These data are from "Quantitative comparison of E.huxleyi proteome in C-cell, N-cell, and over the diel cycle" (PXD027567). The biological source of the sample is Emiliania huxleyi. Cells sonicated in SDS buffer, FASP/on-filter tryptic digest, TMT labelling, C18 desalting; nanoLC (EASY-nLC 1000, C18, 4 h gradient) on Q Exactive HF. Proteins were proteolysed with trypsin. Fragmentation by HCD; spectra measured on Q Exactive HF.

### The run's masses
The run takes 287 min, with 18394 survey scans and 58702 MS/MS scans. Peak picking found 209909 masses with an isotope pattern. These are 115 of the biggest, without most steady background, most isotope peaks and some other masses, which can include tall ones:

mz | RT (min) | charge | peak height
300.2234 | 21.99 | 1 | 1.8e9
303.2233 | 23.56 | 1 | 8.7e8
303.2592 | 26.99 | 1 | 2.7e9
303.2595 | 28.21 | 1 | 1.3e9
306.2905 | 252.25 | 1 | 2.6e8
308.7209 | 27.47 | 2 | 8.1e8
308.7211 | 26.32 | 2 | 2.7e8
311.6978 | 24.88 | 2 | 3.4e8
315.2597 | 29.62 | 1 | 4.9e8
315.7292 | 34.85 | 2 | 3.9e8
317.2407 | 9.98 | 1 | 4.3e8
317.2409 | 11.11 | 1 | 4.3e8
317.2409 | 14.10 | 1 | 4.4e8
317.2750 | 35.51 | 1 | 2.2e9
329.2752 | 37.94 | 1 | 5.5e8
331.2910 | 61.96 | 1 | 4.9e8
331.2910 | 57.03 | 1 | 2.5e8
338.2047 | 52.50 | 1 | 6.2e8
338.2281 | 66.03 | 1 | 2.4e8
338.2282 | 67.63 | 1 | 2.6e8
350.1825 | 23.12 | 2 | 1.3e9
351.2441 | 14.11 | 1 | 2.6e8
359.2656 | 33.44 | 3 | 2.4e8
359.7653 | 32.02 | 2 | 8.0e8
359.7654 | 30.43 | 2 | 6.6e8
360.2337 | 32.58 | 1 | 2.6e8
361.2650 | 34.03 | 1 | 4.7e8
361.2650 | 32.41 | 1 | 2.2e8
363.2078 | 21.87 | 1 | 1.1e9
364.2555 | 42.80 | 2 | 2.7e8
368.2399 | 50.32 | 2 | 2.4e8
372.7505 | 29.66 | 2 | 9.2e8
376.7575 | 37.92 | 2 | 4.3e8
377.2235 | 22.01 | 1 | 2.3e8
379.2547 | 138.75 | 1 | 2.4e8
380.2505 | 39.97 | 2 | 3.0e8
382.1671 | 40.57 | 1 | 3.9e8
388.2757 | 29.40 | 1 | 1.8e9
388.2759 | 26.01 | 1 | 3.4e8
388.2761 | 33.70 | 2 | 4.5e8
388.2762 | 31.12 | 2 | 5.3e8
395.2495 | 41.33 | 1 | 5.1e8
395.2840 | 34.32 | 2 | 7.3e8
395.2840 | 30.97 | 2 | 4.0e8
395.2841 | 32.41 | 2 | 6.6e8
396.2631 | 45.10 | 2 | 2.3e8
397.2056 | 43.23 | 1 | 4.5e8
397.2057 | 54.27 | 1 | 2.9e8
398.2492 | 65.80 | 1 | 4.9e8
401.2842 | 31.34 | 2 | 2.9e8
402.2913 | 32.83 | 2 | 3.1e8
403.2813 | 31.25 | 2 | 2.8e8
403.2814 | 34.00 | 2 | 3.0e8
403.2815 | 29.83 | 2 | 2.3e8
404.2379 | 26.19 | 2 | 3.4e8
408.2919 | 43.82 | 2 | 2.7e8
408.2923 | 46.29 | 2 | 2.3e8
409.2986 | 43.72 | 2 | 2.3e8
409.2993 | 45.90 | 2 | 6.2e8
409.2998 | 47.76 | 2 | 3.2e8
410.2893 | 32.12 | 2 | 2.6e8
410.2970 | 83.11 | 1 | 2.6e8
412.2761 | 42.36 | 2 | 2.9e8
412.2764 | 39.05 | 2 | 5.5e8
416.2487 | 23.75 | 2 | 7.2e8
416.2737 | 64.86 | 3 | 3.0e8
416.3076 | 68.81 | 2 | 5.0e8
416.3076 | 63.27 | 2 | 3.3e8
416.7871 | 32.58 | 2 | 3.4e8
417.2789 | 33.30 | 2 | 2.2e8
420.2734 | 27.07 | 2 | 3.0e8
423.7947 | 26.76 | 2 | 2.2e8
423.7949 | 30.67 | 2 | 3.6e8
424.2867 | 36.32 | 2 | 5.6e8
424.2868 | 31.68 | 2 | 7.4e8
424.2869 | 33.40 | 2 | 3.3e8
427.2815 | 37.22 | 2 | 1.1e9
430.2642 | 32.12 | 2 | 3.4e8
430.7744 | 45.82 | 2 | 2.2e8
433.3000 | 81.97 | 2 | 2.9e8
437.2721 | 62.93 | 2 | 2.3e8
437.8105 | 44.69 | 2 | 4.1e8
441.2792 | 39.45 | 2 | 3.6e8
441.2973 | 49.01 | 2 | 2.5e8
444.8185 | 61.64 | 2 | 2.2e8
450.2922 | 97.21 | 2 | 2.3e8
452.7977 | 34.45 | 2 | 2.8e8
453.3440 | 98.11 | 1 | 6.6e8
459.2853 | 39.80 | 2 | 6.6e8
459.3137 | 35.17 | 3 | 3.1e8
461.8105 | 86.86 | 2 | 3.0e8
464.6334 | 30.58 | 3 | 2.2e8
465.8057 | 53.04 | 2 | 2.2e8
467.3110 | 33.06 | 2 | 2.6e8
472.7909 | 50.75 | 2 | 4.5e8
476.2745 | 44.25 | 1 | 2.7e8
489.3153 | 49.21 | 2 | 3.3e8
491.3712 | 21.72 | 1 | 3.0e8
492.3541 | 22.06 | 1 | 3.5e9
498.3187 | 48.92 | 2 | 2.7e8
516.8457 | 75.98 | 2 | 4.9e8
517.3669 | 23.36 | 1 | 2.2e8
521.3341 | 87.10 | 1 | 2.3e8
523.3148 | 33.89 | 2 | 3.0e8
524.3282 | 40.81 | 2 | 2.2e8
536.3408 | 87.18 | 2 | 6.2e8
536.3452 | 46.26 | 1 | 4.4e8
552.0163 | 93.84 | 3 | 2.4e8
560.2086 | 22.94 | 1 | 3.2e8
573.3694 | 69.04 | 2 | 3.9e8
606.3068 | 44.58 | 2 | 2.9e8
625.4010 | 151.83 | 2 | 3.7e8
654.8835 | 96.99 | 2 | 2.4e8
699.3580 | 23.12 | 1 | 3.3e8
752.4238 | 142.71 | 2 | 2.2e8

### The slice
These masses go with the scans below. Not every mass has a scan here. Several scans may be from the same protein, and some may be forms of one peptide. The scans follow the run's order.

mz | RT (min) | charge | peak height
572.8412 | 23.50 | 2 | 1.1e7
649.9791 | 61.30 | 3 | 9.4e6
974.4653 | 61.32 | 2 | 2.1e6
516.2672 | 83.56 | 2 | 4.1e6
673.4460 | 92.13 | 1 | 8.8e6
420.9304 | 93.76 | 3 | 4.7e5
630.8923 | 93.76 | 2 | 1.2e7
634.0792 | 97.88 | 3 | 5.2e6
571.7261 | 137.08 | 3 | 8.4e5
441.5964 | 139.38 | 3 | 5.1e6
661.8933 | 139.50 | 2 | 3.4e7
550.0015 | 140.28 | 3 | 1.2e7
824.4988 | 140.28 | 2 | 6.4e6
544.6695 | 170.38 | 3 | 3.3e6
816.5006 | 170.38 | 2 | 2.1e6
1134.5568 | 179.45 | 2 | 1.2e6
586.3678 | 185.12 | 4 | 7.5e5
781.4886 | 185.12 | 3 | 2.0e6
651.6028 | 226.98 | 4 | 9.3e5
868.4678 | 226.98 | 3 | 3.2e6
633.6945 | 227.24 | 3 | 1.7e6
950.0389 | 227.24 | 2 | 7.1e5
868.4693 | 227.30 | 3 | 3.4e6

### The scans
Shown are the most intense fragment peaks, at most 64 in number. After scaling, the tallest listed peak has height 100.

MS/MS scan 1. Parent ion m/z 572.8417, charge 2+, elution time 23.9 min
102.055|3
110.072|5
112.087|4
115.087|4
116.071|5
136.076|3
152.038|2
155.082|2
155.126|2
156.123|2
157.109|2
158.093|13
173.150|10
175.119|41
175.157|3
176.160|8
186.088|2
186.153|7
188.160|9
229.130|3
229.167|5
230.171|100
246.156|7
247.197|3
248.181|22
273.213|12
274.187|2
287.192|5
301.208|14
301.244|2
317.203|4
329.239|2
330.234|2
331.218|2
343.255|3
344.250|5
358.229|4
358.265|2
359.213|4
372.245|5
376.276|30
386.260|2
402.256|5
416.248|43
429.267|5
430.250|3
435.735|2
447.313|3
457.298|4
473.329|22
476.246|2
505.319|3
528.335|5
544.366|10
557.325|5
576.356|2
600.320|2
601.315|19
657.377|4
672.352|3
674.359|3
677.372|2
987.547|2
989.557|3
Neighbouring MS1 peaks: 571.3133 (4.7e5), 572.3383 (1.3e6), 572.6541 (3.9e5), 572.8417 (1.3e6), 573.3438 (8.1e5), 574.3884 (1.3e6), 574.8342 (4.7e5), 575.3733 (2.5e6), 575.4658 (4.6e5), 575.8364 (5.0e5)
Fragment assignments:
376.276 → y(1) +K[+229.1629]
473.329 → y(2) +P
544.366 → y(3) +A
301.208 → b(1) +[+229.1629]-A
372.245 → b(2) +A
429.267 → b(3) +G
601.315 → b(5) +GD
672.352 → b(6) +A
358.265 → y(1)-H2O
273.213 → a(1)
344.250 → a(2)
186.088 → int AGG
230.171 → whole tag
Leading candidate: [+229.1629]-AAGGDAPK[+229.1629] - 80%

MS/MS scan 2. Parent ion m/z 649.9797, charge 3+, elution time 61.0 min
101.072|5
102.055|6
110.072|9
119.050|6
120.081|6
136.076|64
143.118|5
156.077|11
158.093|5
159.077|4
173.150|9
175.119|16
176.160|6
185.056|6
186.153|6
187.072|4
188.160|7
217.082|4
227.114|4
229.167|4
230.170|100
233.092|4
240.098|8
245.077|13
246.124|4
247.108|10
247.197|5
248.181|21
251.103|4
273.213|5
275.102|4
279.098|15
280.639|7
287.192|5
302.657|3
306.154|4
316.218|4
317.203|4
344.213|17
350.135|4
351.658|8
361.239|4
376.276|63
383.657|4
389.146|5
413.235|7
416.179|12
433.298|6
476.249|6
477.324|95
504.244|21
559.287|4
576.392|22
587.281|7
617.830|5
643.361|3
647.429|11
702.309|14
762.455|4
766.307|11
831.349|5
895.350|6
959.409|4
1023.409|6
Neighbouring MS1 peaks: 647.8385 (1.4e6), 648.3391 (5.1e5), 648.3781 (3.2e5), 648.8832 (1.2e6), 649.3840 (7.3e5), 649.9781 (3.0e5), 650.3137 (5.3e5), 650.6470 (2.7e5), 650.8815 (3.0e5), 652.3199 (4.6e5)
Fragment assignments:
376.276 → y(1) +K[+229.1629]
477.324 → y(2) +T
576.392 → y(3) +V
647.429 → y(4) +A
762.455 → y(5) +D
344.213 → b(1) +[+229.1629]-N
504.244 → b(2) +C[+57.0215]
766.307 → b(4) +M[+15.9949]D
895.350 → b(5) +E
1023.409 → b(6) +Q
587.281 → b(3)-CH4SO
702.309 → b(4)-CH4SO
831.349 → b(5)-CH4SO
959.409 → b(6)-CH4SO
316.218 → a(1)
476.249 → a(2)
159.077 → int DA-CO
187.072 → int DA
217.082 → int DE-CO
245.077 → int DE
251.103 → int YD-CO
279.098 → int YD
350.135 → int YDA
101.072 → immonium Q
102.055 → immonium E
136.076 → immonium Y
230.170 → whole tag
Leading candidate: [+229.1629]-NC[+57.0215]M[+15.9949]DEQYDAVTK[+229.1629] - 99%

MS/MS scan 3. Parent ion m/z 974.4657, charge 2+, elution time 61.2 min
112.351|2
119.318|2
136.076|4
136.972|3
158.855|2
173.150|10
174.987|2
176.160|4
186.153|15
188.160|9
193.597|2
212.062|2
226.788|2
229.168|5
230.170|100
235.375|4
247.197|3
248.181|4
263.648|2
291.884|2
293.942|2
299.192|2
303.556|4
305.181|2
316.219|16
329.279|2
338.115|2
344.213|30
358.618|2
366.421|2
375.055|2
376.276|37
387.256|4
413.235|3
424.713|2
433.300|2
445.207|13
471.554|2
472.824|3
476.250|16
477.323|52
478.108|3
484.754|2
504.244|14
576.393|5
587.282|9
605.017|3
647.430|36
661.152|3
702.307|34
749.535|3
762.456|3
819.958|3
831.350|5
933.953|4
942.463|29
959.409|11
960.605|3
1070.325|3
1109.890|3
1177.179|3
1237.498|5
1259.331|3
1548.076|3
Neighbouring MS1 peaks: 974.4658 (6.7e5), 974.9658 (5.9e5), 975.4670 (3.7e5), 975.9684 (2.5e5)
The same neutral mass as scan 2, at another charge and at about the same time. The peaks in common include scan 2's b(1), b(2), y(1), y(2), y(3), y(4) and y(5).
Fragment assignments:
376.276 → y(1) +K[+229.1629]
477.323 → y(2) +T
576.393 → y(3) +V
647.430 → y(4) +A
762.456 → y(5) +D
344.213 → b(1) +[+229.1629]-N
504.244 → b(2) +C[+57.0215]
587.282 → b(3)-CH4SO
702.307 → b(4)-CH4SO
831.350 → b(5)-CH4SO
959.409 → b(6)-CH4SO
1237.498 → b(8)-CH4SO
316.219 → a(1)
476.250 → a(2)
942.463 → precursor-CH4SO++
136.076 → immonium Y
230.170 → whole tag
Leading candidate: [+229.1629]-NC[+57.0215]M[+15.9949]DEQYDAVTK[+229.1629] - 99%

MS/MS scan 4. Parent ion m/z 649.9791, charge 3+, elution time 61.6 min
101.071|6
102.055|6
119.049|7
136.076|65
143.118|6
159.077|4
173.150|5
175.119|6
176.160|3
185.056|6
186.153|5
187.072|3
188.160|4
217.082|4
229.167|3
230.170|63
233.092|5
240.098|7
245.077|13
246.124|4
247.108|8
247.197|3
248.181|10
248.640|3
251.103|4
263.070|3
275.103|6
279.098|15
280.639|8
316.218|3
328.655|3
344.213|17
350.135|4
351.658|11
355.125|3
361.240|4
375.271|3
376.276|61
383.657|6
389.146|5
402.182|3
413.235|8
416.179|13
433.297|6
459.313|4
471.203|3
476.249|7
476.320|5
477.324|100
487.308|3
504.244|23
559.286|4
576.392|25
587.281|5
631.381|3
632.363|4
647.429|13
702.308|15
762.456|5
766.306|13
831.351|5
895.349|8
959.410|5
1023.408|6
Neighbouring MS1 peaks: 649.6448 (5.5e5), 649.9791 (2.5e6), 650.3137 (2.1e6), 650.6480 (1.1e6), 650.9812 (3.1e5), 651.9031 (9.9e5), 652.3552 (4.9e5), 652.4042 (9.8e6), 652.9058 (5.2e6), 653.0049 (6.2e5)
The same neutral mass as scan 3, in a different charge state and at about the same time. Recurring here: that scan's b(1), b(2), y(1), y(2), y(3), y(4) and y(5).
Fragment assignments:
376.276 → y(1) +K[+229.1629]
477.324 → y(2) +T
576.392 → y(3) +V
647.429 → y(4) +A
762.456 → y(5) +D
344.213 → b(1) +[+229.1629]-N
504.244 → b(2) +C[+57.0215]
766.306 → b(4) +M[+15.9949]D
895.349 → b(5) +E
1023.408 → b(6) +Q
459.313 → y(2)-H2O
587.281 → b(3)-CH4SO
702.308 → b(4)-CH4SO
831.351 → b(5)-CH4SO
959.410 → b(6)-CH4SO
316.218 → a(1)
476.249 → a(2)
159.077 → int DA-CO
187.072 → int DA
217.082 → int DE-CO
245.077 → int DE
251.103 → int YD-CO
263.070 → int M[+15.9949]D
279.098 → int YD
350.135 → int YDA
101.071 → immonium Q
102.055 → immonium E
136.076 → immonium Y
230.170 → whole tag
Leading candidate: [+229.1629]-NC[+57.0215]M[+15.9949]DEQYDAVTK[+229.1629] - 99%

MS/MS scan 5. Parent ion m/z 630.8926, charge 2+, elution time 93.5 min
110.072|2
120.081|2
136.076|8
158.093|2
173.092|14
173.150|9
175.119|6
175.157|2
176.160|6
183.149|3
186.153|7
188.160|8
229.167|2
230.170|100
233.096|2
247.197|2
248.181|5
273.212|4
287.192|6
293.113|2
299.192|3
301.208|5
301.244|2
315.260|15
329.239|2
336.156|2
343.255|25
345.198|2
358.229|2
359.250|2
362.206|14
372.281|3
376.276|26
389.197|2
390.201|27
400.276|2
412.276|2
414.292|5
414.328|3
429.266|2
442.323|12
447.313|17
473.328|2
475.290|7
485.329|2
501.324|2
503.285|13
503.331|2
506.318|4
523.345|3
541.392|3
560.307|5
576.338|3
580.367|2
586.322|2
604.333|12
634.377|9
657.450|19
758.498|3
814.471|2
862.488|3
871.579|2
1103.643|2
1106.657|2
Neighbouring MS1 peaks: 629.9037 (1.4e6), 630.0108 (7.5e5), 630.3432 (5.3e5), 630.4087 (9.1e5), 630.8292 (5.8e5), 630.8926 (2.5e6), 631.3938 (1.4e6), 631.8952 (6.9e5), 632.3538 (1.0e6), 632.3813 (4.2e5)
Fragment assignments:
376.276 → y(1) +K[+229.1629]
447.313 → y(2) +A
657.450 → y(4) +PI
758.498 → y(5) +T
871.579 → y(6) +L
390.201 → b(1) +[+229.1629]-C[+57.0215]
503.285 → b(2) +L
604.333 → b(3) +T
814.471 → b(5) +PI
359.250 → y(1)-NH3
586.322 → b(3)-H2O
362.206 → a(1)
475.290 → a(2)
576.338 → a(3)
230.170 → whole tag
Leading candidate: [+229.1629]-C[+57.0215]LTPIAK[+229.1629] - 95%

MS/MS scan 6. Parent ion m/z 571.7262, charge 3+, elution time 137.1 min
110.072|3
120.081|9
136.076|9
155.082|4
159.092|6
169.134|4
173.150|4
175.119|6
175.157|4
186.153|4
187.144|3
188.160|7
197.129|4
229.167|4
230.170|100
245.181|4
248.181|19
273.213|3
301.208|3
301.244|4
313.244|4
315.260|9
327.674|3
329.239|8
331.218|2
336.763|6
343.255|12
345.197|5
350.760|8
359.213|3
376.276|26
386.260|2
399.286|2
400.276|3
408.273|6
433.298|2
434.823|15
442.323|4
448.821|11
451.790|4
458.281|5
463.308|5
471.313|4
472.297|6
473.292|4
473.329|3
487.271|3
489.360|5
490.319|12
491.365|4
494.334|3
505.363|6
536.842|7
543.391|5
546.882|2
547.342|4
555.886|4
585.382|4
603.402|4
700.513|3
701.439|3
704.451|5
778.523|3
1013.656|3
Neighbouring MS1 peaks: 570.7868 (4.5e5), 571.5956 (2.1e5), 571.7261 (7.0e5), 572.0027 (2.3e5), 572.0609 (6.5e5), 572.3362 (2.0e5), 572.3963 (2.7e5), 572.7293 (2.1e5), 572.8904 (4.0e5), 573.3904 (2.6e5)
Fragment assignments:
376.276 → y(1) +K[+229.1629]
490.319 → y(2) +N
603.402 → y(3) +I
704.451 → y(4) +T
1013.656 → y(7) +PVI
343.255 → b(1) +[+229.1629]-I
700.513 → b(2) +K[+229.1629]
350.760 → b(2)++
399.286 → b(3)++ +P
448.821 → b(4)++ +V
505.363 → b(5)++ +I
555.886 → b(6)++ +T
473.292 → y(2)-NH3
546.882 → b(6)-H2O++
315.260 → a(1)
230.170 → whole tag
Leading candidate: [+229.1629]-IK[+229.1629]PVITINK[+229.1629] - 65%; [+229.1629]-IK[+229.1629]PVLTINK[+229.1629] - 35%

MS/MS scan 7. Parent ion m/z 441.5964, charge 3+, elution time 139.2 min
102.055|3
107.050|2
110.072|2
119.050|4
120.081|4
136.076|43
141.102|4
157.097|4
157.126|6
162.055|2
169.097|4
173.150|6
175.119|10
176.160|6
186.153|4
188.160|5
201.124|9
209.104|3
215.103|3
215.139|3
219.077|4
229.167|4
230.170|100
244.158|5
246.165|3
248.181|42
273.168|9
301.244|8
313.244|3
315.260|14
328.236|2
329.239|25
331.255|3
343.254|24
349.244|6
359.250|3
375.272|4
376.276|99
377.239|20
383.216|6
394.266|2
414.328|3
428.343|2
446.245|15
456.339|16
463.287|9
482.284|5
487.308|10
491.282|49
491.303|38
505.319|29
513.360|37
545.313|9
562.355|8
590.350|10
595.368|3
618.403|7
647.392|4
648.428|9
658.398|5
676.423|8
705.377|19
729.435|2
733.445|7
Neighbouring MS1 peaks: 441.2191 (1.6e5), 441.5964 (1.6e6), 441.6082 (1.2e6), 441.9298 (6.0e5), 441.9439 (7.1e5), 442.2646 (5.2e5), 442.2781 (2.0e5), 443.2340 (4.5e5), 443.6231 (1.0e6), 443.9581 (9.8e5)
Fragment assignments:
376.276 → y(1) +K[+229.1629]
505.319 → y(2) +E
618.403 → y(3) +I
377.239 → b(1) +[+229.1629]-F
491.282 → b(2) +N
590.350 → b(3) +V
705.377 → b(4) +D
359.250 → y(1)-NH3
487.308 → y(2)-H2O
244.158 → y(2)-H2O++
349.244 → a(1)
463.287 → a(2)
562.355 → a(3)
102.055 → immonium E
120.081 → immonium F
230.170 → whole tag
Leading candidate: [+229.1629]-FNVDIEK[+229.1629] - 98%

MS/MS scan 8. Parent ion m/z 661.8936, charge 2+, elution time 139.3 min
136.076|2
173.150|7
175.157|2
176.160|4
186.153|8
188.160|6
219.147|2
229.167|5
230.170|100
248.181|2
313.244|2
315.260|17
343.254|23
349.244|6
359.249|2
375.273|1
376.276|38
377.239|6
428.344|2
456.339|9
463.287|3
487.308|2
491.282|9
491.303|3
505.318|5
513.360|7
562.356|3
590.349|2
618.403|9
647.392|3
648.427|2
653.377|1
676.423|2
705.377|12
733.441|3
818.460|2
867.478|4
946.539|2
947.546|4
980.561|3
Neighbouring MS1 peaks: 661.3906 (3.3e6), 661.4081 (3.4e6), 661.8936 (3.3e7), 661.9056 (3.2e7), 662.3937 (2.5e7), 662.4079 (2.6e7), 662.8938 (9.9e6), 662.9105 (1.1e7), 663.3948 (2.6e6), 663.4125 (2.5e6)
The same neutral mass as scan 7, at another charge and at about the same time. The peaks in common include scan 7's b(1), b(2), b(3), b(4), y(1), y(2) and y(3).
Fragment assignments:
376.276 → y(1) +K[+229.1629]
505.318 → y(2) +E
618.403 → y(3) +I
946.539 → y(6) +NVD
377.239 → b(1) +[+229.1629]-F
491.282 → b(2) +N
590.349 → b(3) +V
705.377 → b(4) +D
818.460 → b(5) +I
359.249 → y(1)-NH3
487.308 → y(2)-H2O
349.244 → a(1)
463.287 → a(2)
562.356 → a(3)
653.377 → precursor-NH3++
230.170 → whole tag
Leading candidate: [+229.1629]-FNVDIEK[+229.1629] - 99%
Likely interfering peptide: [+229.1629]-LLGYGVDK[+229.1629], charge 2, m/z 661.91; its peaks: b(2) 456.339, y(2) 491.303, b(3) 513.360, y(4) 647.392, b(4) 676.423, b(5) 733.441, y(6) 867.478, b(7) 947.546, y(7) 980.561

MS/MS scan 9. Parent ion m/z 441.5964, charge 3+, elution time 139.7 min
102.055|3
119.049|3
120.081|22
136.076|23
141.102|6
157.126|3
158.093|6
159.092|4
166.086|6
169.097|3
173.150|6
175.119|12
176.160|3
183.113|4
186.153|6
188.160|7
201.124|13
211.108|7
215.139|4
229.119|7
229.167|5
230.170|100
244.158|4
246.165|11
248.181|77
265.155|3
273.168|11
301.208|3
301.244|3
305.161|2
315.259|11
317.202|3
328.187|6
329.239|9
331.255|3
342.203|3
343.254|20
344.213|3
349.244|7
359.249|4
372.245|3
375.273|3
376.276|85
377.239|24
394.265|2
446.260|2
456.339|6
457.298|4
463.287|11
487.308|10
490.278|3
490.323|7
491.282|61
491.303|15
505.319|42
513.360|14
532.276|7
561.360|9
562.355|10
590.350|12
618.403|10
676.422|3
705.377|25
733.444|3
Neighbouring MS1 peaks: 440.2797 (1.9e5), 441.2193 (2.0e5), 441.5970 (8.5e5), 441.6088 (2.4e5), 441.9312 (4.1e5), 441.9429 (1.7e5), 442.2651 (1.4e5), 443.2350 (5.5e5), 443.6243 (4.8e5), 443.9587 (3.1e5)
Same precursor as scan 7. Recurring here: that scan's b(1), b(2), b(3), b(4), y(1), y(2) and y(3).
Fragment assignments:
376.276 → y(1) +K[+229.1629]
505.319 → y(2) +E
618.403 → y(3) +I
377.239 → b(1) +[+229.1629]-F
491.282 → b(2) +N
590.350 → b(3) +V
705.377 → b(4) +D
359.249 → y(1)-NH3
487.308 → y(2)-H2O
244.158 → y(2)-H2O++
349.244 → a(1)
463.287 → a(2)
562.355 → a(3)
201.124 → int DI-CO
229.119 → int DI
328.187 → int VDI
102.055 → immonium E
120.081 → immonium F
230.170 → whole tag
Leading candidate: [+229.1629]-FNVDIEK[+229.1629] - 99%

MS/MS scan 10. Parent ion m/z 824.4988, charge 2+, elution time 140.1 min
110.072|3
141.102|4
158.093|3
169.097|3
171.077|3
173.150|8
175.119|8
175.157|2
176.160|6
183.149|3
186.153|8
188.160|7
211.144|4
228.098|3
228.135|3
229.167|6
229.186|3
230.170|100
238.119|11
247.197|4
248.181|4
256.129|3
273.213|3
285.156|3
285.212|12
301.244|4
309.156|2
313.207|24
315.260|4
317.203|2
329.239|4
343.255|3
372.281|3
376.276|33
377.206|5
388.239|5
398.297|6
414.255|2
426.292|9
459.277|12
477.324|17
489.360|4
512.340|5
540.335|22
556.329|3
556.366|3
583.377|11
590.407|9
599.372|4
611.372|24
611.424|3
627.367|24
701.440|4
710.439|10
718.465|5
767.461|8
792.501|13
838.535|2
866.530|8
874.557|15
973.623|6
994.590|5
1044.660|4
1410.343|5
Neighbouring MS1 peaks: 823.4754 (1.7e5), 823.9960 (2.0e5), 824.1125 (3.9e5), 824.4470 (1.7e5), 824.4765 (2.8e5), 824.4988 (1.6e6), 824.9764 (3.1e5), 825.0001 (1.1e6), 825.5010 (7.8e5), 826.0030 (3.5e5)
Fragment assignments:
376.276 → y(1) +K[+229.1629]
477.324 → y(2) +T
590.407 → y(3) +L
718.465 → y(4) +Q
874.557 → y(6) +GV
973.623 → y(7) +V
1044.660 → y(8) +A
377.206 → b(1) +[+229.1629]-M[+15.9949]
701.440 → y(4)-NH3
426.292 → b(2)-CH4SO
540.335 → b(3)-CH4SO
611.372 → b(4)-CH4SO
710.439 → b(5)-CH4SO
767.461 → b(6)-CH4SO
866.530 → b(7)-CH4SO
994.590 → b(8)-CH4SO
792.501 → precursor-CH4SO++
230.170 → whole tag
Leading candidate: [+229.1629]-M[+15.9949]LNAVGVQLTK[+229.1629] - 99%

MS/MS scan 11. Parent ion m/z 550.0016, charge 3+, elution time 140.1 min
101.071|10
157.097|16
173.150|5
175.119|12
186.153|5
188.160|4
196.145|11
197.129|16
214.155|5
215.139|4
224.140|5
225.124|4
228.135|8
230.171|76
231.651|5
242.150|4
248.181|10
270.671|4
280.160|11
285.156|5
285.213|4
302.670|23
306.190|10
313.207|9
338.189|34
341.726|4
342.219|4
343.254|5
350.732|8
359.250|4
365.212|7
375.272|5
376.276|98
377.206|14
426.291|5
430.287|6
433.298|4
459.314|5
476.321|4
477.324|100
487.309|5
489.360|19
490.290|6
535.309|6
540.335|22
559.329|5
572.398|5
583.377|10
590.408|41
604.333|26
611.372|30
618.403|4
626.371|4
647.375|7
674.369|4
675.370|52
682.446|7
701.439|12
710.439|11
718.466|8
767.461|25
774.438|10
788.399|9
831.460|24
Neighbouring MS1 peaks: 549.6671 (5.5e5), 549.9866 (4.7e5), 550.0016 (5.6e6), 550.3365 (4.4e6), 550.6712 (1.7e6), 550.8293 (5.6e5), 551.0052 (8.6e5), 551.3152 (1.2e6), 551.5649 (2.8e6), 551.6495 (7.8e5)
Same neutral mass as scan 10, at another charge and at about the same time. Shared peaks include that scan's b(1), y(1), y(2), y(3) and y(4).
Fragment assignments:
376.276 → y(1) +K[+229.1629]
477.324 → y(2) +T
590.408 → y(3) +L
718.466 → y(4) +Q
377.206 → b(1) +[+229.1629]-M[+15.9949]
490.290 → b(2) +L
604.333 → b(3) +N
675.370 → b(4) +A
774.438 → b(5) +V
831.460 → b(6) +G
359.250 → y(1)-NH3
459.314 → y(2)-H2O
572.398 → y(3)-H2O
701.439 → y(4)-NH3
350.732 → y(4)-H2O++
426.291 → b(2)-CH4SO
540.335 → b(3)-CH4SO
611.372 → b(4)-CH4SO
710.439 → b(5)-CH4SO
767.461 → b(6)-CH4SO
647.375 → a(4)
157.097 → int VG
197.129 → int LT-H2O
214.155 → int QL-CO
215.139 → int LT
228.135 → int LN
242.150 → int QL
285.156 → int NAV
101.071 → immonium Q
230.171 → whole tag
Leading candidate: [+229.1629]-M[+15.9949]LNAVGVQLTK[+229.1629] - 99%

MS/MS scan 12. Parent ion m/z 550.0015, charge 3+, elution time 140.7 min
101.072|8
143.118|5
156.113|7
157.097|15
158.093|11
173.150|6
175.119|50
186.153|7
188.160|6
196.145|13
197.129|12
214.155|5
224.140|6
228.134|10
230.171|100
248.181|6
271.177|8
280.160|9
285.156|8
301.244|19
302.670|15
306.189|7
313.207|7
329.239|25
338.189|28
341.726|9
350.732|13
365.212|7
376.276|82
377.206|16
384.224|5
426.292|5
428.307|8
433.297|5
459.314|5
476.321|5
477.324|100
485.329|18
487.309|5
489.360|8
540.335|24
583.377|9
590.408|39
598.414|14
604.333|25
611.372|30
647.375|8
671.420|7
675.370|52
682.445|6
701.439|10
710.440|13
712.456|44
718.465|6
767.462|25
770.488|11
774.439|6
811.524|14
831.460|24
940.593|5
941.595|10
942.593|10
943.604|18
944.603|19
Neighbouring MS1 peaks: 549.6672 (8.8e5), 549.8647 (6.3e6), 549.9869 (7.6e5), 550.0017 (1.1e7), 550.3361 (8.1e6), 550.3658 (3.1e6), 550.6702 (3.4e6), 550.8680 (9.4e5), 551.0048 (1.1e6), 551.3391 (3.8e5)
The same precursor as scan 11. The peaks in common include scan 11's b(3), b(4), b(5), b(6), y(1), y(2), y(3) and y(4).
Fragment assignments:
376.276 → y(1) +K[+229.1629]
477.324 → y(2) +T
590.408 → y(3) +L
718.465 → y(4) +Q
377.206 → b(1) +[+229.1629]-M[+15.9949]
604.333 → b(3) +LN
675.370 → b(4) +A
774.439 → b(5) +V
831.460 → b(6) +G
459.314 → y(2)-H2O
701.439 → y(4)-NH3
350.732 → y(4)-H2O++
426.292 → b(2)-CH4SO
540.335 → b(3)-CH4SO
611.372 → b(4)-CH4SO
710.440 → b(5)-CH4SO
767.462 → b(6)-CH4SO
647.375 → a(4)
228.134 → int AVG
285.156 → int NAV
384.224 → int VGVQ
101.072 → immonium Q
230.171 → whole tag
Leading candidate: [+229.1629]-M[+15.9949]LNAVGVQLTK[+229.1629] - 99%

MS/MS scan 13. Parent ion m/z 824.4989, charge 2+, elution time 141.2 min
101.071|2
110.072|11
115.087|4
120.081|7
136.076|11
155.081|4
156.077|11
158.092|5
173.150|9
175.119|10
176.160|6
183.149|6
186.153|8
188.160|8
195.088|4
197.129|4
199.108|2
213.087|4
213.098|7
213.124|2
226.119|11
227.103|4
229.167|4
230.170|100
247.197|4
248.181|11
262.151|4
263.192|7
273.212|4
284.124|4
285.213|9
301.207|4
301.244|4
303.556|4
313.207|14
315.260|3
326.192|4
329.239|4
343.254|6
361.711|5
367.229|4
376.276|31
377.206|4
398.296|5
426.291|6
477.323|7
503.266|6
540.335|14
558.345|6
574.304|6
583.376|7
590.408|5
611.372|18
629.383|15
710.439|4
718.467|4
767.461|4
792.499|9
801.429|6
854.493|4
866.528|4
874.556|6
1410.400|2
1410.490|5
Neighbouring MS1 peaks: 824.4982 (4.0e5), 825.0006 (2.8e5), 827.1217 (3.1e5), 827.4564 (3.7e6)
Same precursor as scan 10. Shared peaks include that scan's b(1), y(1), y(2), y(3), y(4) and y(6).
Fragment assignments:
376.276 → y(1) +K[+229.1629]
477.323 → y(2) +T
590.408 → y(3) +L
718.467 → y(4) +Q
874.556 → y(6) +GV
377.206 → b(1) +[+229.1629]-M[+15.9949]
426.291 → b(2)-CH4SO
540.335 → b(3)-CH4SO
611.372 → b(4)-CH4SO
710.439 → b(5)-CH4SO
767.461 → b(6)-CH4SO
866.528 → b(7)-CH4SO
792.499 → precursor-CH4SO++
101.071 → immonium Q
230.170 → whole tag
Leading candidate: [+229.1629]-M[+15.9949]LNAVGVQLTK[+229.1629] - 90%

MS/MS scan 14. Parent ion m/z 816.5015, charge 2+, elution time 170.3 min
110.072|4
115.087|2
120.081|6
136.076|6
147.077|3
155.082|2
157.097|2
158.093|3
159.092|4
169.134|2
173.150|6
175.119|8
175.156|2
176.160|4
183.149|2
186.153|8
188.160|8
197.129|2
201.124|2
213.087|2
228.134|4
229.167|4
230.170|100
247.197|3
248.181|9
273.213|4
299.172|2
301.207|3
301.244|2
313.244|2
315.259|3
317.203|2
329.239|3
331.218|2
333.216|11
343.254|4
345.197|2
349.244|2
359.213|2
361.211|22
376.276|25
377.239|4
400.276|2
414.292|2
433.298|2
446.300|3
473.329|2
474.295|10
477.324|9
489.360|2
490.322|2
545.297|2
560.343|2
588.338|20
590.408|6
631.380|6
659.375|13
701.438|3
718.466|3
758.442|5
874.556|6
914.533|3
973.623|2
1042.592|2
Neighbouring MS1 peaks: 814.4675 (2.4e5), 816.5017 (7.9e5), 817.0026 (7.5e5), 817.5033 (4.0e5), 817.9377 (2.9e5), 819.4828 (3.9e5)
Relative to scan 12, this peptide measures about 15.99 Da lighter. Recurring here: scan 12's y(1), y(2), y(3) and y(4). Moved by the same mass: scan 12's b(1) to 361.211, b(3) to 588.338, b(4) to 659.375, b(5) to 758.442.
Fragment assignments:
376.276 → y(1) +K[+229.1629]
477.324 → y(2) +T
590.408 → y(3) +L
718.466 → y(4) +Q
874.556 → y(6) +GV
973.623 → y(7) +V
361.211 → b(1) +[+229.1629]-M
474.295 → b(2) +L
588.338 → b(3) +N
659.375 → b(4) +A
758.442 → b(5) +V
914.533 → b(7) +GV
1042.592 → b(8) +Q
701.438 → y(4)-NH3
333.216 → a(1)
446.300 → a(2)
560.343 → a(3)
631.380 → a(4)
228.134 → int AVG
299.172 → int LNA
230.170 → whole tag
Leading candidate: [+229.1629]-MLNAVGVQLTK[+229.1629] - 99%

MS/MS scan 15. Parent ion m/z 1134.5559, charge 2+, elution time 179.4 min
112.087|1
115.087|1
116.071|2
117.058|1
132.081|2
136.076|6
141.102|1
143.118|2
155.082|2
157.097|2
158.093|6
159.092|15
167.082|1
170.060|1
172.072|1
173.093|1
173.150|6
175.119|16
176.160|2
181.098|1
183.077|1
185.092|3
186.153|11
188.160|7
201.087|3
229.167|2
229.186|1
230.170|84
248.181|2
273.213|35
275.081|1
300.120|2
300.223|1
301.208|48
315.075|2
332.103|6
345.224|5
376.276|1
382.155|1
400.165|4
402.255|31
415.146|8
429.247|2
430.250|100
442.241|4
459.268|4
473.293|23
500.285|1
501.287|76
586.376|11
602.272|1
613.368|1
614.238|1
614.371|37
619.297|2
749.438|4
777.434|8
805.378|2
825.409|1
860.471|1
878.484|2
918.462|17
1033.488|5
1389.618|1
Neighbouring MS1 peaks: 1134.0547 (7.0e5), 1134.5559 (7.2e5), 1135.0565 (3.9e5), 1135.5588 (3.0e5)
Fragment assignments:
175.119 → y(1) +R
345.224 → y(3) +GI
459.268 → y(4) +N
619.297 → y(5) +C[+57.0215]
805.378 → y(6) +W
918.462 → y(7) +I
1033.488 → y(8) +D
1389.618 → y(12)
301.208 → b(1) +[+229.1629]-A
430.250 → b(2) +E
501.287 → b(3) +A
614.371 → b(4) +L
777.434 → b(5) +Y
878.484 → b(6) +T
158.093 → y(1)-NH3
442.241 → y(4)-NH3
602.272 → y(5)-NH3
860.471 → b(6)-H2O
273.213 → a(1)
402.255 → a(2)
473.293 → a(3)
586.376 → a(4)
749.438 → a(5)
155.082 → int GP
157.097 → int PS-CO
167.082 → int PS-H2O
172.072 → int NG
173.093 → int EA-CO
183.077 → int EA-H2O
185.092 → int PS
201.087 → int EA
275.081 → int C[+57.0215]N
300.120 → int PSD
332.103 → int C[+57.0215]NG
415.146 → int PSDD
112.087 → immonium R-NH3
136.076 → immonium Y
159.092 → immonium W
230.170 → whole tag
Leading candidate: [+229.1629]-AEALYTGPSDDIWC[+57.0215]NGIR as its M+1 isotope - 99%

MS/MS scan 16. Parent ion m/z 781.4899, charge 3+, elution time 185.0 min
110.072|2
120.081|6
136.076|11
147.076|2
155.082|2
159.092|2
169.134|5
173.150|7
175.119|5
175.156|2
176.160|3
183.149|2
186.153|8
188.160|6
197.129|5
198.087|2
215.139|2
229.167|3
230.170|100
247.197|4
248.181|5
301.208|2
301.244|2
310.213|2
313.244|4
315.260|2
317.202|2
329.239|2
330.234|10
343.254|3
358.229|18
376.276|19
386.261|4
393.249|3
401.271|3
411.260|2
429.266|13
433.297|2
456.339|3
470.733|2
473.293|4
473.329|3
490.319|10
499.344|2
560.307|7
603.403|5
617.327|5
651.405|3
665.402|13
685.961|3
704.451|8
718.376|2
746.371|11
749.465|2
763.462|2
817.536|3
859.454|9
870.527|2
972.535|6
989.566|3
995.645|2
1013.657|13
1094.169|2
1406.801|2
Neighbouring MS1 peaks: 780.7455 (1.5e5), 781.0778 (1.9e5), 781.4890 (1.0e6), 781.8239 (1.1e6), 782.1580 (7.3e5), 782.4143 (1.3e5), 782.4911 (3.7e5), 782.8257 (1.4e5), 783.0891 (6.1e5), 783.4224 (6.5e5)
Fragment assignments:
376.276 → y(1) +K[+229.1629]
490.319 → y(2) +N
603.403 → y(3) +I
704.451 → y(4) +T
817.536 → y(5) +I
1013.657 → y(7) +PV
685.961 → y(8)++ +K[+229.1629]
358.229 → b(1) +[+229.1629]-Q
429.266 → b(2) +A
560.307 → b(3) +M
617.327 → b(4) +G
746.371 → b(5) +E
859.454 → b(6) +L
972.535 → b(7) +I
665.402 → b(8)++ +K[+229.1629]
763.462 → b(10)++ +PV
870.527 → b(12)++ +IT
473.293 → y(2)-NH3
995.645 → y(7)-H2O
411.260 → b(2)-H2O
330.234 → a(1)
401.271 → a(2)
718.376 → a(5)
169.134 → int PV-CO
197.129 → int PV
215.139 → int IT
310.213 → int PVI
230.170 → whole tag
Leading candidate: [+229.1629]-QAMGELIK[+229.1629]PVITINK[+229.1629] - 99%

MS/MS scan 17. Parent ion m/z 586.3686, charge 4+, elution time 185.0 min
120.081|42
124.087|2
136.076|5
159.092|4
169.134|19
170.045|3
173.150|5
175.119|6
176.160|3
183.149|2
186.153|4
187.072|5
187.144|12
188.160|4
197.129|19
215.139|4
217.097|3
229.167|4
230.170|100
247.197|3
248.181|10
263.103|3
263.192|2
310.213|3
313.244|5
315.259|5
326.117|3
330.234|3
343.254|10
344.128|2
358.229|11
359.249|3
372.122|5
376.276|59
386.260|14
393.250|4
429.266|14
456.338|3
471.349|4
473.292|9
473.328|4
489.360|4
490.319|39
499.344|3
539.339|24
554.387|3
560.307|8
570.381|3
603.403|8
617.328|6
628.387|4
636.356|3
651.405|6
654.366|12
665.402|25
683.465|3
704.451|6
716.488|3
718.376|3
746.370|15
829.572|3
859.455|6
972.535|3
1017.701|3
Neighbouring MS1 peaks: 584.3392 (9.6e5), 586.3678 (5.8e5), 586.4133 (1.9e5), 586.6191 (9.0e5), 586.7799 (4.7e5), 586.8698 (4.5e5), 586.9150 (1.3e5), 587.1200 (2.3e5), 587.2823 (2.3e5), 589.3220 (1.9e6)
Same neutral mass as scan 16, in a different charge state and at about the same time. The peaks in common include scan 16's b(5), b(6), b(7), b(8)++, y(1), y(2), y(3) and y(4).
Fragment assignments:
376.276 → y(1) +K[+229.1629]
490.319 → y(2) +N
603.403 → y(3) +I
704.451 → y(4) +T
358.229 → b(1) +[+229.1629]-Q
429.266 → b(2) +A
560.307 → b(3) +M
617.328 → b(4) +G
746.370 → b(5) +E
859.455 → b(6) +L
972.535 → b(7) +I
665.402 → b(8)++ +K[+229.1629]
359.249 → y(1)-NH3
473.292 → y(2)-NH3
330.234 → a(1)
718.376 → a(5)
310.213 → int PVI
554.387 → int K[+229.1629]PV
230.170 → whole tag
Leading candidate: [+229.1629]-QAMGELIK[+229.1629]PVITINK[+229.1629] - 99%

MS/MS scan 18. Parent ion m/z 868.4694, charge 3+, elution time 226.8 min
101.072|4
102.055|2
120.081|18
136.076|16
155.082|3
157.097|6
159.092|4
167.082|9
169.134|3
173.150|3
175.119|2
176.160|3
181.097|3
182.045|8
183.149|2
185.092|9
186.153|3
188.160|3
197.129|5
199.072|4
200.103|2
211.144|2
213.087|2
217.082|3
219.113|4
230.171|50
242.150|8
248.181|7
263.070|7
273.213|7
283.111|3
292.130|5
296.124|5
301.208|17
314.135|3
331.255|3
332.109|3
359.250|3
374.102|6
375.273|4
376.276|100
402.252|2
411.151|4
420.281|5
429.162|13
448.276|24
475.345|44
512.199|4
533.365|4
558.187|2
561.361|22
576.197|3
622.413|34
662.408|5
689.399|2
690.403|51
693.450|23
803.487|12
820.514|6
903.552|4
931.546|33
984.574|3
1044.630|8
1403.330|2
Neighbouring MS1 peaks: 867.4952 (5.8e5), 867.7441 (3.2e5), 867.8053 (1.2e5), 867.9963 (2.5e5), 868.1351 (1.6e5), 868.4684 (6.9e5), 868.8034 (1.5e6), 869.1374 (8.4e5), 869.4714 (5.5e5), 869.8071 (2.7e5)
Fragment assignments:
376.276 → y(1) +K[+229.1629]
475.345 → y(2) +V
622.413 → y(3) +F
693.450 → y(4) +A
984.574 → y(6) +YQ
301.208 → b(1) +[+229.1629]-A
448.276 → b(2) +F
561.361 → b(3) +L
690.403 → b(4) +E
803.487 → b(5) +L
931.546 → b(6) +Q
1044.630 → b(7) +L
359.250 → y(1)-NH3
273.213 → a(1)
420.281 → a(2)
533.365 → a(3)
662.408 → a(4)
903.552 → a(6)
157.097 → int PS-CO
167.082 → int PS-H2O
183.149 → int LP-CO
185.092 → int PS
199.072 → int SE-H2O
200.103 → int QA
211.144 → int LP
217.082 → int SE
219.113 → int AF
242.150 → int LQ
263.070 → int DM[+15.9949]
292.130 → int YQ
296.124 → int PSE-H2O
314.135 → int PSE
332.109 → int SED
429.162 → int PSED
576.197 → int PSEDM[+15.9949]
101.072 → immonium Q
102.055 → immonium E
120.081 → immonium F
136.076 → immonium Y
230.171 → whole tag
Leading candidate: [+229.1629]-AFLELQLPSEDM[+15.9949]YQAFVK[+229.1629] - 99%

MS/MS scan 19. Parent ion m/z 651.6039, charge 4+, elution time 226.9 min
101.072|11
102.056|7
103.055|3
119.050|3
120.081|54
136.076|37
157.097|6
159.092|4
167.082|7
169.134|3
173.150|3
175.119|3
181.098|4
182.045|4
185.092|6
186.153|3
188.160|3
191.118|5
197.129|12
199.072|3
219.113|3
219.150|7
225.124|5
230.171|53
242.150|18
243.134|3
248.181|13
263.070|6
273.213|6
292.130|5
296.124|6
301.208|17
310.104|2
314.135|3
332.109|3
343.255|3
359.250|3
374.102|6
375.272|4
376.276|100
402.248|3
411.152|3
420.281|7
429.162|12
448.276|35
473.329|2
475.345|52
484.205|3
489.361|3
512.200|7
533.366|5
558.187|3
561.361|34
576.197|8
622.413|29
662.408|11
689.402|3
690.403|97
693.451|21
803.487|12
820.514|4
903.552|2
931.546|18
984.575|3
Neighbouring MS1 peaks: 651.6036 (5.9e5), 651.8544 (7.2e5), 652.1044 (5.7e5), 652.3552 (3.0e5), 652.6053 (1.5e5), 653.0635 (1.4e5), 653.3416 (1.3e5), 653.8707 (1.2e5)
Same neutral mass as scan 18, in a different charge state and at about the same time. Recurring here: that scan's b(4), b(5), b(6), y(1), y(2), y(3), y(4) and y(6).
Fragment assignments:
376.276 → y(1) +K[+229.1629]
475.345 → y(2) +V
622.413 → y(3) +F
693.451 → y(4) +A
984.575 → y(6) +YQ
301.208 → b(1) +[+229.1629]-A
448.276 → b(2) +F
561.361 → b(3) +L
690.403 → b(4) +E
803.487 → b(5) +L
931.546 → b(6) +Q
359.250 → y(1)-NH3
273.213 → a(1)
420.281 → a(2)
533.366 → a(3)
662.408 → a(4)
903.552 → a(6)
157.097 → int PS-CO
167.082 → int PS-H2O
185.092 → int PS
191.118 → int AF-CO
219.113 → int AF
225.124 → int LE-H2O
242.150 → int LQ
243.134 → int LE
263.070 → int DM[+15.9949]
292.130 → int YQ
296.124 → int PSE-H2O
314.135 → int PSE
332.109 → int SED
429.162 → int PSED
576.197 → int PSEDM[+15.9949]
101.072 → immonium Q
102.056 → immonium E
120.081 → immonium F
136.076 → immonium Y
230.171 → whole tag
Leading candidate: [+229.1629]-AFLELQLPSEDM[+15.9949]YQAFVK[+229.1629] - 99%

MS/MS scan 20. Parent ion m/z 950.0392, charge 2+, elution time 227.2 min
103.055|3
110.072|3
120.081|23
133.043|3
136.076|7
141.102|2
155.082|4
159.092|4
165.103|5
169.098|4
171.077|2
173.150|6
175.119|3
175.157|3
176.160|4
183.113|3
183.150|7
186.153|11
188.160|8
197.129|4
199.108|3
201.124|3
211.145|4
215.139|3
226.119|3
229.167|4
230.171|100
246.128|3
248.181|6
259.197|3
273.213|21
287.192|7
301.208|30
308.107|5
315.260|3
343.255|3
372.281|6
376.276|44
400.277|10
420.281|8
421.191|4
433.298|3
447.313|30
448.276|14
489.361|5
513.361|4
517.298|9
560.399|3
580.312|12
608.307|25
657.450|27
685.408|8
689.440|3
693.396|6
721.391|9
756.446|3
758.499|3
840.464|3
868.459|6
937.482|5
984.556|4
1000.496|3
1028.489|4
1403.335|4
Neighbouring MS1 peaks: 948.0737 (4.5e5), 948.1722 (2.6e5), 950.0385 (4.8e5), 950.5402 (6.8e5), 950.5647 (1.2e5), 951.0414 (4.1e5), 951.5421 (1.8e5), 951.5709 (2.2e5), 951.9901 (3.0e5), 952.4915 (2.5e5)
Compared with scan 5, the neutral mass is about 638.29 Da heavier. Shared peaks include scan 5's y(1), y(2), y(4) and y(5). Moved by the same mass: that scan's b(1) to 1028.489 (b(6) here).
Fragment assignments:
376.276 → y(1) +K[+229.1629]
447.313 → y(2) +A
560.399 → y(3) +I
657.450 → y(4) +P
758.499 → y(5) +T
301.208 → b(1) +[+229.1629]-A
448.276 → b(2) +F
608.307 → b(3) +C[+57.0215]
721.391 → b(4) +L
868.459 → b(5) +F
1028.489 → b(6) +C[+57.0215]
273.213 → a(1)
420.281 → a(2)
580.312 → a(3)
693.396 → a(4)
840.464 → a(5)
1000.496 → a(6)
183.150 → int PI-CO
197.129 → int LT-H2O
199.108 → int TP
211.145 → int PI
215.139 → int LT
308.107 → int FC[+57.0215]
421.191 → int FC[+57.0215]L
120.081 → immonium F
133.043 → immonium C(cam)
230.171 → whole tag
Leading candidate: [+229.1629]-AFC[+57.0215]LFC[+57.0215]LTPIAK[+229.1629] - 99%

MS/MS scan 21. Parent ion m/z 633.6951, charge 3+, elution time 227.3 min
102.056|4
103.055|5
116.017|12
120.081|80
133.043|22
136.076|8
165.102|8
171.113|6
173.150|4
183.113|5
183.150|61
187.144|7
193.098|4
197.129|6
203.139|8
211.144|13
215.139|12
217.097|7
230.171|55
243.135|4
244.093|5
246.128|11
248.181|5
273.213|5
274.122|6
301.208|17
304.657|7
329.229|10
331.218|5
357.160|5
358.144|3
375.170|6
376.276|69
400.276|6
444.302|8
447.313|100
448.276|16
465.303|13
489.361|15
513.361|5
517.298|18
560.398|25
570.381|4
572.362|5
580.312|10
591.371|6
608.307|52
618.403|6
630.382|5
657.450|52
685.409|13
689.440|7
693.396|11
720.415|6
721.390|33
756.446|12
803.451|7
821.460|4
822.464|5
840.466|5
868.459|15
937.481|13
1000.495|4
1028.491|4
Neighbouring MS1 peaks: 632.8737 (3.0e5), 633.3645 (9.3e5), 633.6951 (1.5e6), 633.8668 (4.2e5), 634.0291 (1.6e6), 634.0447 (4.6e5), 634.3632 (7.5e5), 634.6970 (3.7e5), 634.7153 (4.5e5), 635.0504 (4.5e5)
The same neutral mass as scan 20, in a different charge state and at about the same time. Shared peaks include scan 20's b(3), b(4), b(5), b(6), y(1), y(2), y(3) and y(4).
Fragment assignments:
376.276 → y(1) +K[+229.1629]
447.313 → y(2) +A
560.398 → y(3) +I
657.450 → y(4) +P
329.229 → y(4)++
301.208 → b(1) +[+229.1629]-A
448.276 → b(2) +F
608.307 → b(3) +C[+57.0215]
721.390 → b(4) +L
868.459 → b(5) +F
1028.491 → b(6) +C[+57.0215]
273.213 → a(1)
580.312 → a(3)
693.396 → a(4)
840.466 → a(5)
1000.495 → a(6)
183.150 → int PI-CO
187.144 → int LT-CO
197.129 → int LT-H2O
211.144 → int PI
215.139 → int LT
246.128 → int C[+57.0215]L-CO
274.122 → int C[+57.0215]L
357.160 → int C[+57.0215]LT-H2O
375.170 → int C[+57.0215]LT
120.081 → immonium F
133.043 → immonium C(cam)
230.171 → whole tag
Leading candidate: [+229.1629]-AFC[+57.0215]LFC[+57.0215]LTPIAK[+229.1629] - 99%

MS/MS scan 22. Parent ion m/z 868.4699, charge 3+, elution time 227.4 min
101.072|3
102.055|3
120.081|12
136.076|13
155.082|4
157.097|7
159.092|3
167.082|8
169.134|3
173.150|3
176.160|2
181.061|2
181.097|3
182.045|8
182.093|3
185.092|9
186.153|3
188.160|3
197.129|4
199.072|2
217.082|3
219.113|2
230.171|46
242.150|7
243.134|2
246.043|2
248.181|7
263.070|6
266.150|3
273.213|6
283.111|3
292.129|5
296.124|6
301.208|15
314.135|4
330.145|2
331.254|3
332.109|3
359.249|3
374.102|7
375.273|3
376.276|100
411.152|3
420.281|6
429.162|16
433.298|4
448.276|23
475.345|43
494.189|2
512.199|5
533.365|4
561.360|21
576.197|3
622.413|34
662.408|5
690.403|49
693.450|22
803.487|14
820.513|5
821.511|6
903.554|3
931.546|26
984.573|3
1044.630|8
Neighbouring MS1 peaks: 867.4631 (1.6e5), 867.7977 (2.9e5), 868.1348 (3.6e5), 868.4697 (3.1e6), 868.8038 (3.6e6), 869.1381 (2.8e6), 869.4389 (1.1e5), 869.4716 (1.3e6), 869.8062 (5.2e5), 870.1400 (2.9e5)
Same neutral mass as scan 19, at another charge and at about the same time. The peaks in common include that scan's b(4), b(5), b(6), y(1), y(2), y(3), y(4) and y(6).
Fragment assignments:
376.276 → y(1) +K[+229.1629]
475.345 → y(2) +V
622.413 → y(3) +F
693.450 → y(4) +A
821.511 → y(5) +Q
984.573 → y(6) +Y
301.208 → b(1) +[+229.1629]-A
448.276 → b(2) +F
561.360 → b(3) +L
690.403 → b(4) +E
803.487 → b(5) +L
931.546 → b(6) +Q
1044.630 → b(7) +L
359.249 → y(1)-NH3
273.213 → a(1)
420.281 → a(2)
533.365 → a(3)
662.408 → a(4)
903.554 → a(6)
157.097 → int PS-CO
167.082 → int PS-H2O
185.092 → int PS
199.072 → int SE-H2O
217.082 → int SE
219.113 → int AF
242.150 → int LQ
243.134 → int LE
263.070 → int DM[+15.9949]
292.129 → int YQ
296.124 → int PSE-H2O
314.135 → int PSE
332.109 → int SED
429.162 → int PSED
576.197 → int PSEDM[+15.9949]
101.072 → immonium Q
102.055 → immonium E
120.081 → immonium F
136.076 → immonium Y
230.171 → whole tag
Leading candidate: [+229.1629]-AFLELQLPSEDM[+15.9949]YQAFVK[+229.1629] - 99%

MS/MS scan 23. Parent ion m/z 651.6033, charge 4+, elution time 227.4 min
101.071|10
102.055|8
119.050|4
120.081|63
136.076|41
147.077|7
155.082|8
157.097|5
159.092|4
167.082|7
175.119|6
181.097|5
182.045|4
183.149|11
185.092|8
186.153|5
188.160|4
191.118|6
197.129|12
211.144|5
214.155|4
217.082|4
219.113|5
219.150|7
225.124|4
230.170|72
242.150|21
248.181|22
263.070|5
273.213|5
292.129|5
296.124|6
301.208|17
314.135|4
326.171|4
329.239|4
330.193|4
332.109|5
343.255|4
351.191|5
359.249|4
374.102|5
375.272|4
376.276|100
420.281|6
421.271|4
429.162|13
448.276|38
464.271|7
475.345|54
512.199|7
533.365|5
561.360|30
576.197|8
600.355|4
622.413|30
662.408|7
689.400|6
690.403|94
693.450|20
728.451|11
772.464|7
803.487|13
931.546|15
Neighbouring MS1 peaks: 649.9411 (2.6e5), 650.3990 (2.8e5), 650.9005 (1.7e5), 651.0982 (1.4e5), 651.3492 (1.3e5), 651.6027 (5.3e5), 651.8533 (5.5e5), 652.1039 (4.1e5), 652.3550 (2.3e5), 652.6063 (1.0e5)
The same neutral mass as scan 18, in a different charge state. Recurring here: scan 18's b(3), b(4), b(5), b(6), y(1), y(2), y(3) and y(4).
Fragment assignments:
376.276 → y(1) +K[+229.1629]
475.345 → y(2) +V
622.413 → y(3) +F
693.450 → y(4) +A
301.208 → b(1) +[+229.1629]-A
448.276 → b(2) +F
561.360 → b(3) +L
690.403 → b(4) +E
803.487 → b(5) +L
931.546 → b(6) +Q
359.249 → y(1)-NH3
273.213 → a(1)
420.281 → a(2)
533.365 → a(3)
662.408 → a(4)
157.097 → int PS-CO
167.082 → int PS-H2O
183.149 → int LP-CO
185.092 → int PS
191.118 → int AF-CO
211.144 → int LP
214.155 → int LQ-CO
217.082 → int SE
219.113 → int AF
242.150 → int LQ
263.070 → int DM[+15.9949]
292.129 → int YQ
296.124 → int PSE-H2O
314.135 → int PSE
332.109 → int SED
429.162 → int PSED
576.197 → int PSEDM[+15.9949]
101.071 → immonium Q
102.055 → immonium E
120.081 → immonium F
136.076 → immonium Y
230.170 → whole tag
Leading candidate: [+229.1629]-AFLELQLPSEDM[+15.9949]YQAFVK[+229.1629] - 99%

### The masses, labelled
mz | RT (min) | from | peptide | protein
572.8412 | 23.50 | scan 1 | [+229.1629]-AAGGDAPK[+229.1629] (uncertain) | Tr-type G domain-containing protein (A0A6U8P4X7), if the peptide is right
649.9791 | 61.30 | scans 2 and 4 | [+229.1629]-NC[+57.0215]M[+15.9949]DEQYDAVTK[+229.1629] | Tr-type G domain-containing protein (A0A6U8P4X7)
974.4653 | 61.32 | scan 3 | [+229.1629]-NC[+57.0215]M[+15.9949]DEQYDAVTK[+229.1629] | Tr-type G domain-containing protein (A0A6U8P4X7)
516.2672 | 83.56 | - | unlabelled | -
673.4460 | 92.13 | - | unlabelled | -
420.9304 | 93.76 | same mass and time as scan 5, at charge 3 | [+229.1629]-C[+57.0215]LTPIAK[+229.1629] | Tr-type G domain-containing protein (A0A6U8P4X7)
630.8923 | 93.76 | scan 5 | [+229.1629]-C[+57.0215]LTPIAK[+229.1629] | Tr-type G domain-containing protein (A0A6U8P4X7)
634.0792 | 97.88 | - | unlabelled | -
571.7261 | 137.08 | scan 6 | [+229.1629]-IK[+229.1629]PVITINK[+229.1629] (I or L uncertain) | Tr-type G domain-containing protein (A0A6U8P4X7)
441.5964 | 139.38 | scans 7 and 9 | [+229.1629]-FNVDIEK[+229.1629] | Tr-type G domain-containing protein (A0A6U8P4X7)
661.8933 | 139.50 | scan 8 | [+229.1629]-FNVDIEK[+229.1629] | Tr-type G domain-containing protein (A0A6U8P4X7)
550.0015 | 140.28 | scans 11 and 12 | [+229.1629]-M[+15.9949]LNAVGVQLTK[+229.1629] | Tr-type G domain-containing protein (A0A6U8P4X7)
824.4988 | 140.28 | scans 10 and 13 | [+229.1629]-M[+15.9949]LNAVGVQLTK[+229.1629] | Tr-type G domain-containing protein (A0A6U8P4X7)
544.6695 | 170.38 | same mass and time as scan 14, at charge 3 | [+229.1629]-MLNAVGVQLTK[+229.1629] | Tr-type G domain-containing protein (A0A6U8P4X7)
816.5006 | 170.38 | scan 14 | [+229.1629]-MLNAVGVQLTK[+229.1629] | Tr-type G domain-containing protein (A0A6U8P4X7)
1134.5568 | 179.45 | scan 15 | [+229.1629]-AEALYTGPSDDIWC[+57.0215]NGIR as its M+1 isotope | Tr-type G domain-containing protein (A0A6U8P4X7)
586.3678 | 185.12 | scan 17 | [+229.1629]-QAMGELIK[+229.1629]PVITINK[+229.1629] | Tr-type G domain-containing protein (A0A6U8P4X7)
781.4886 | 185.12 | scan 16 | [+229.1629]-QAMGELIK[+229.1629]PVITINK[+229.1629] | Tr-type G domain-containing protein (A0A6U8P4X7)
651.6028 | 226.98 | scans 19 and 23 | [+229.1629]-AFLELQLPSEDM[+15.9949]YQAFVK[+229.1629] | Tr-type G domain-containing protein (A0A6U8P4X7)
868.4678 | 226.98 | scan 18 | [+229.1629]-AFLELQLPSEDM[+15.9949]YQAFVK[+229.1629] | Tr-type G domain-containing protein (A0A6U8P4X7)
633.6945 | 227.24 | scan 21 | [+229.1629]-AFC[+57.0215]LFC[+57.0215]LTPIAK[+229.1629] | Tr-type G domain-containing protein (A0A6U8P4X7)
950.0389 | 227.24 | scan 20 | [+229.1629]-AFC[+57.0215]LFC[+57.0215]LTPIAK[+229.1629] | Tr-type G domain-containing protein (A0A6U8P4X7)
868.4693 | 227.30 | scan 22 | [+229.1629]-AFLELQLPSEDM[+15.9949]YQAFVK[+229.1629] | Tr-type G domain-containing protein (A0A6U8P4X7)

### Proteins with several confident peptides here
- Scans 2, 3, 4, 5, 6, 7, 8, 9, 10, 11, 12, 13, 14, 15, 16, 17, 18, 19, 20, 21, 22 and 23: 9 peptides of Tr-type G domain-containing protein (EHUX00137_LOCUS26788, A0A6U8P4X7). These scans cover residues 143-157, 161-178, 231-237, 270-281, 285-307 and 351-368 of its 849 residues. Scan 1 may belong here too.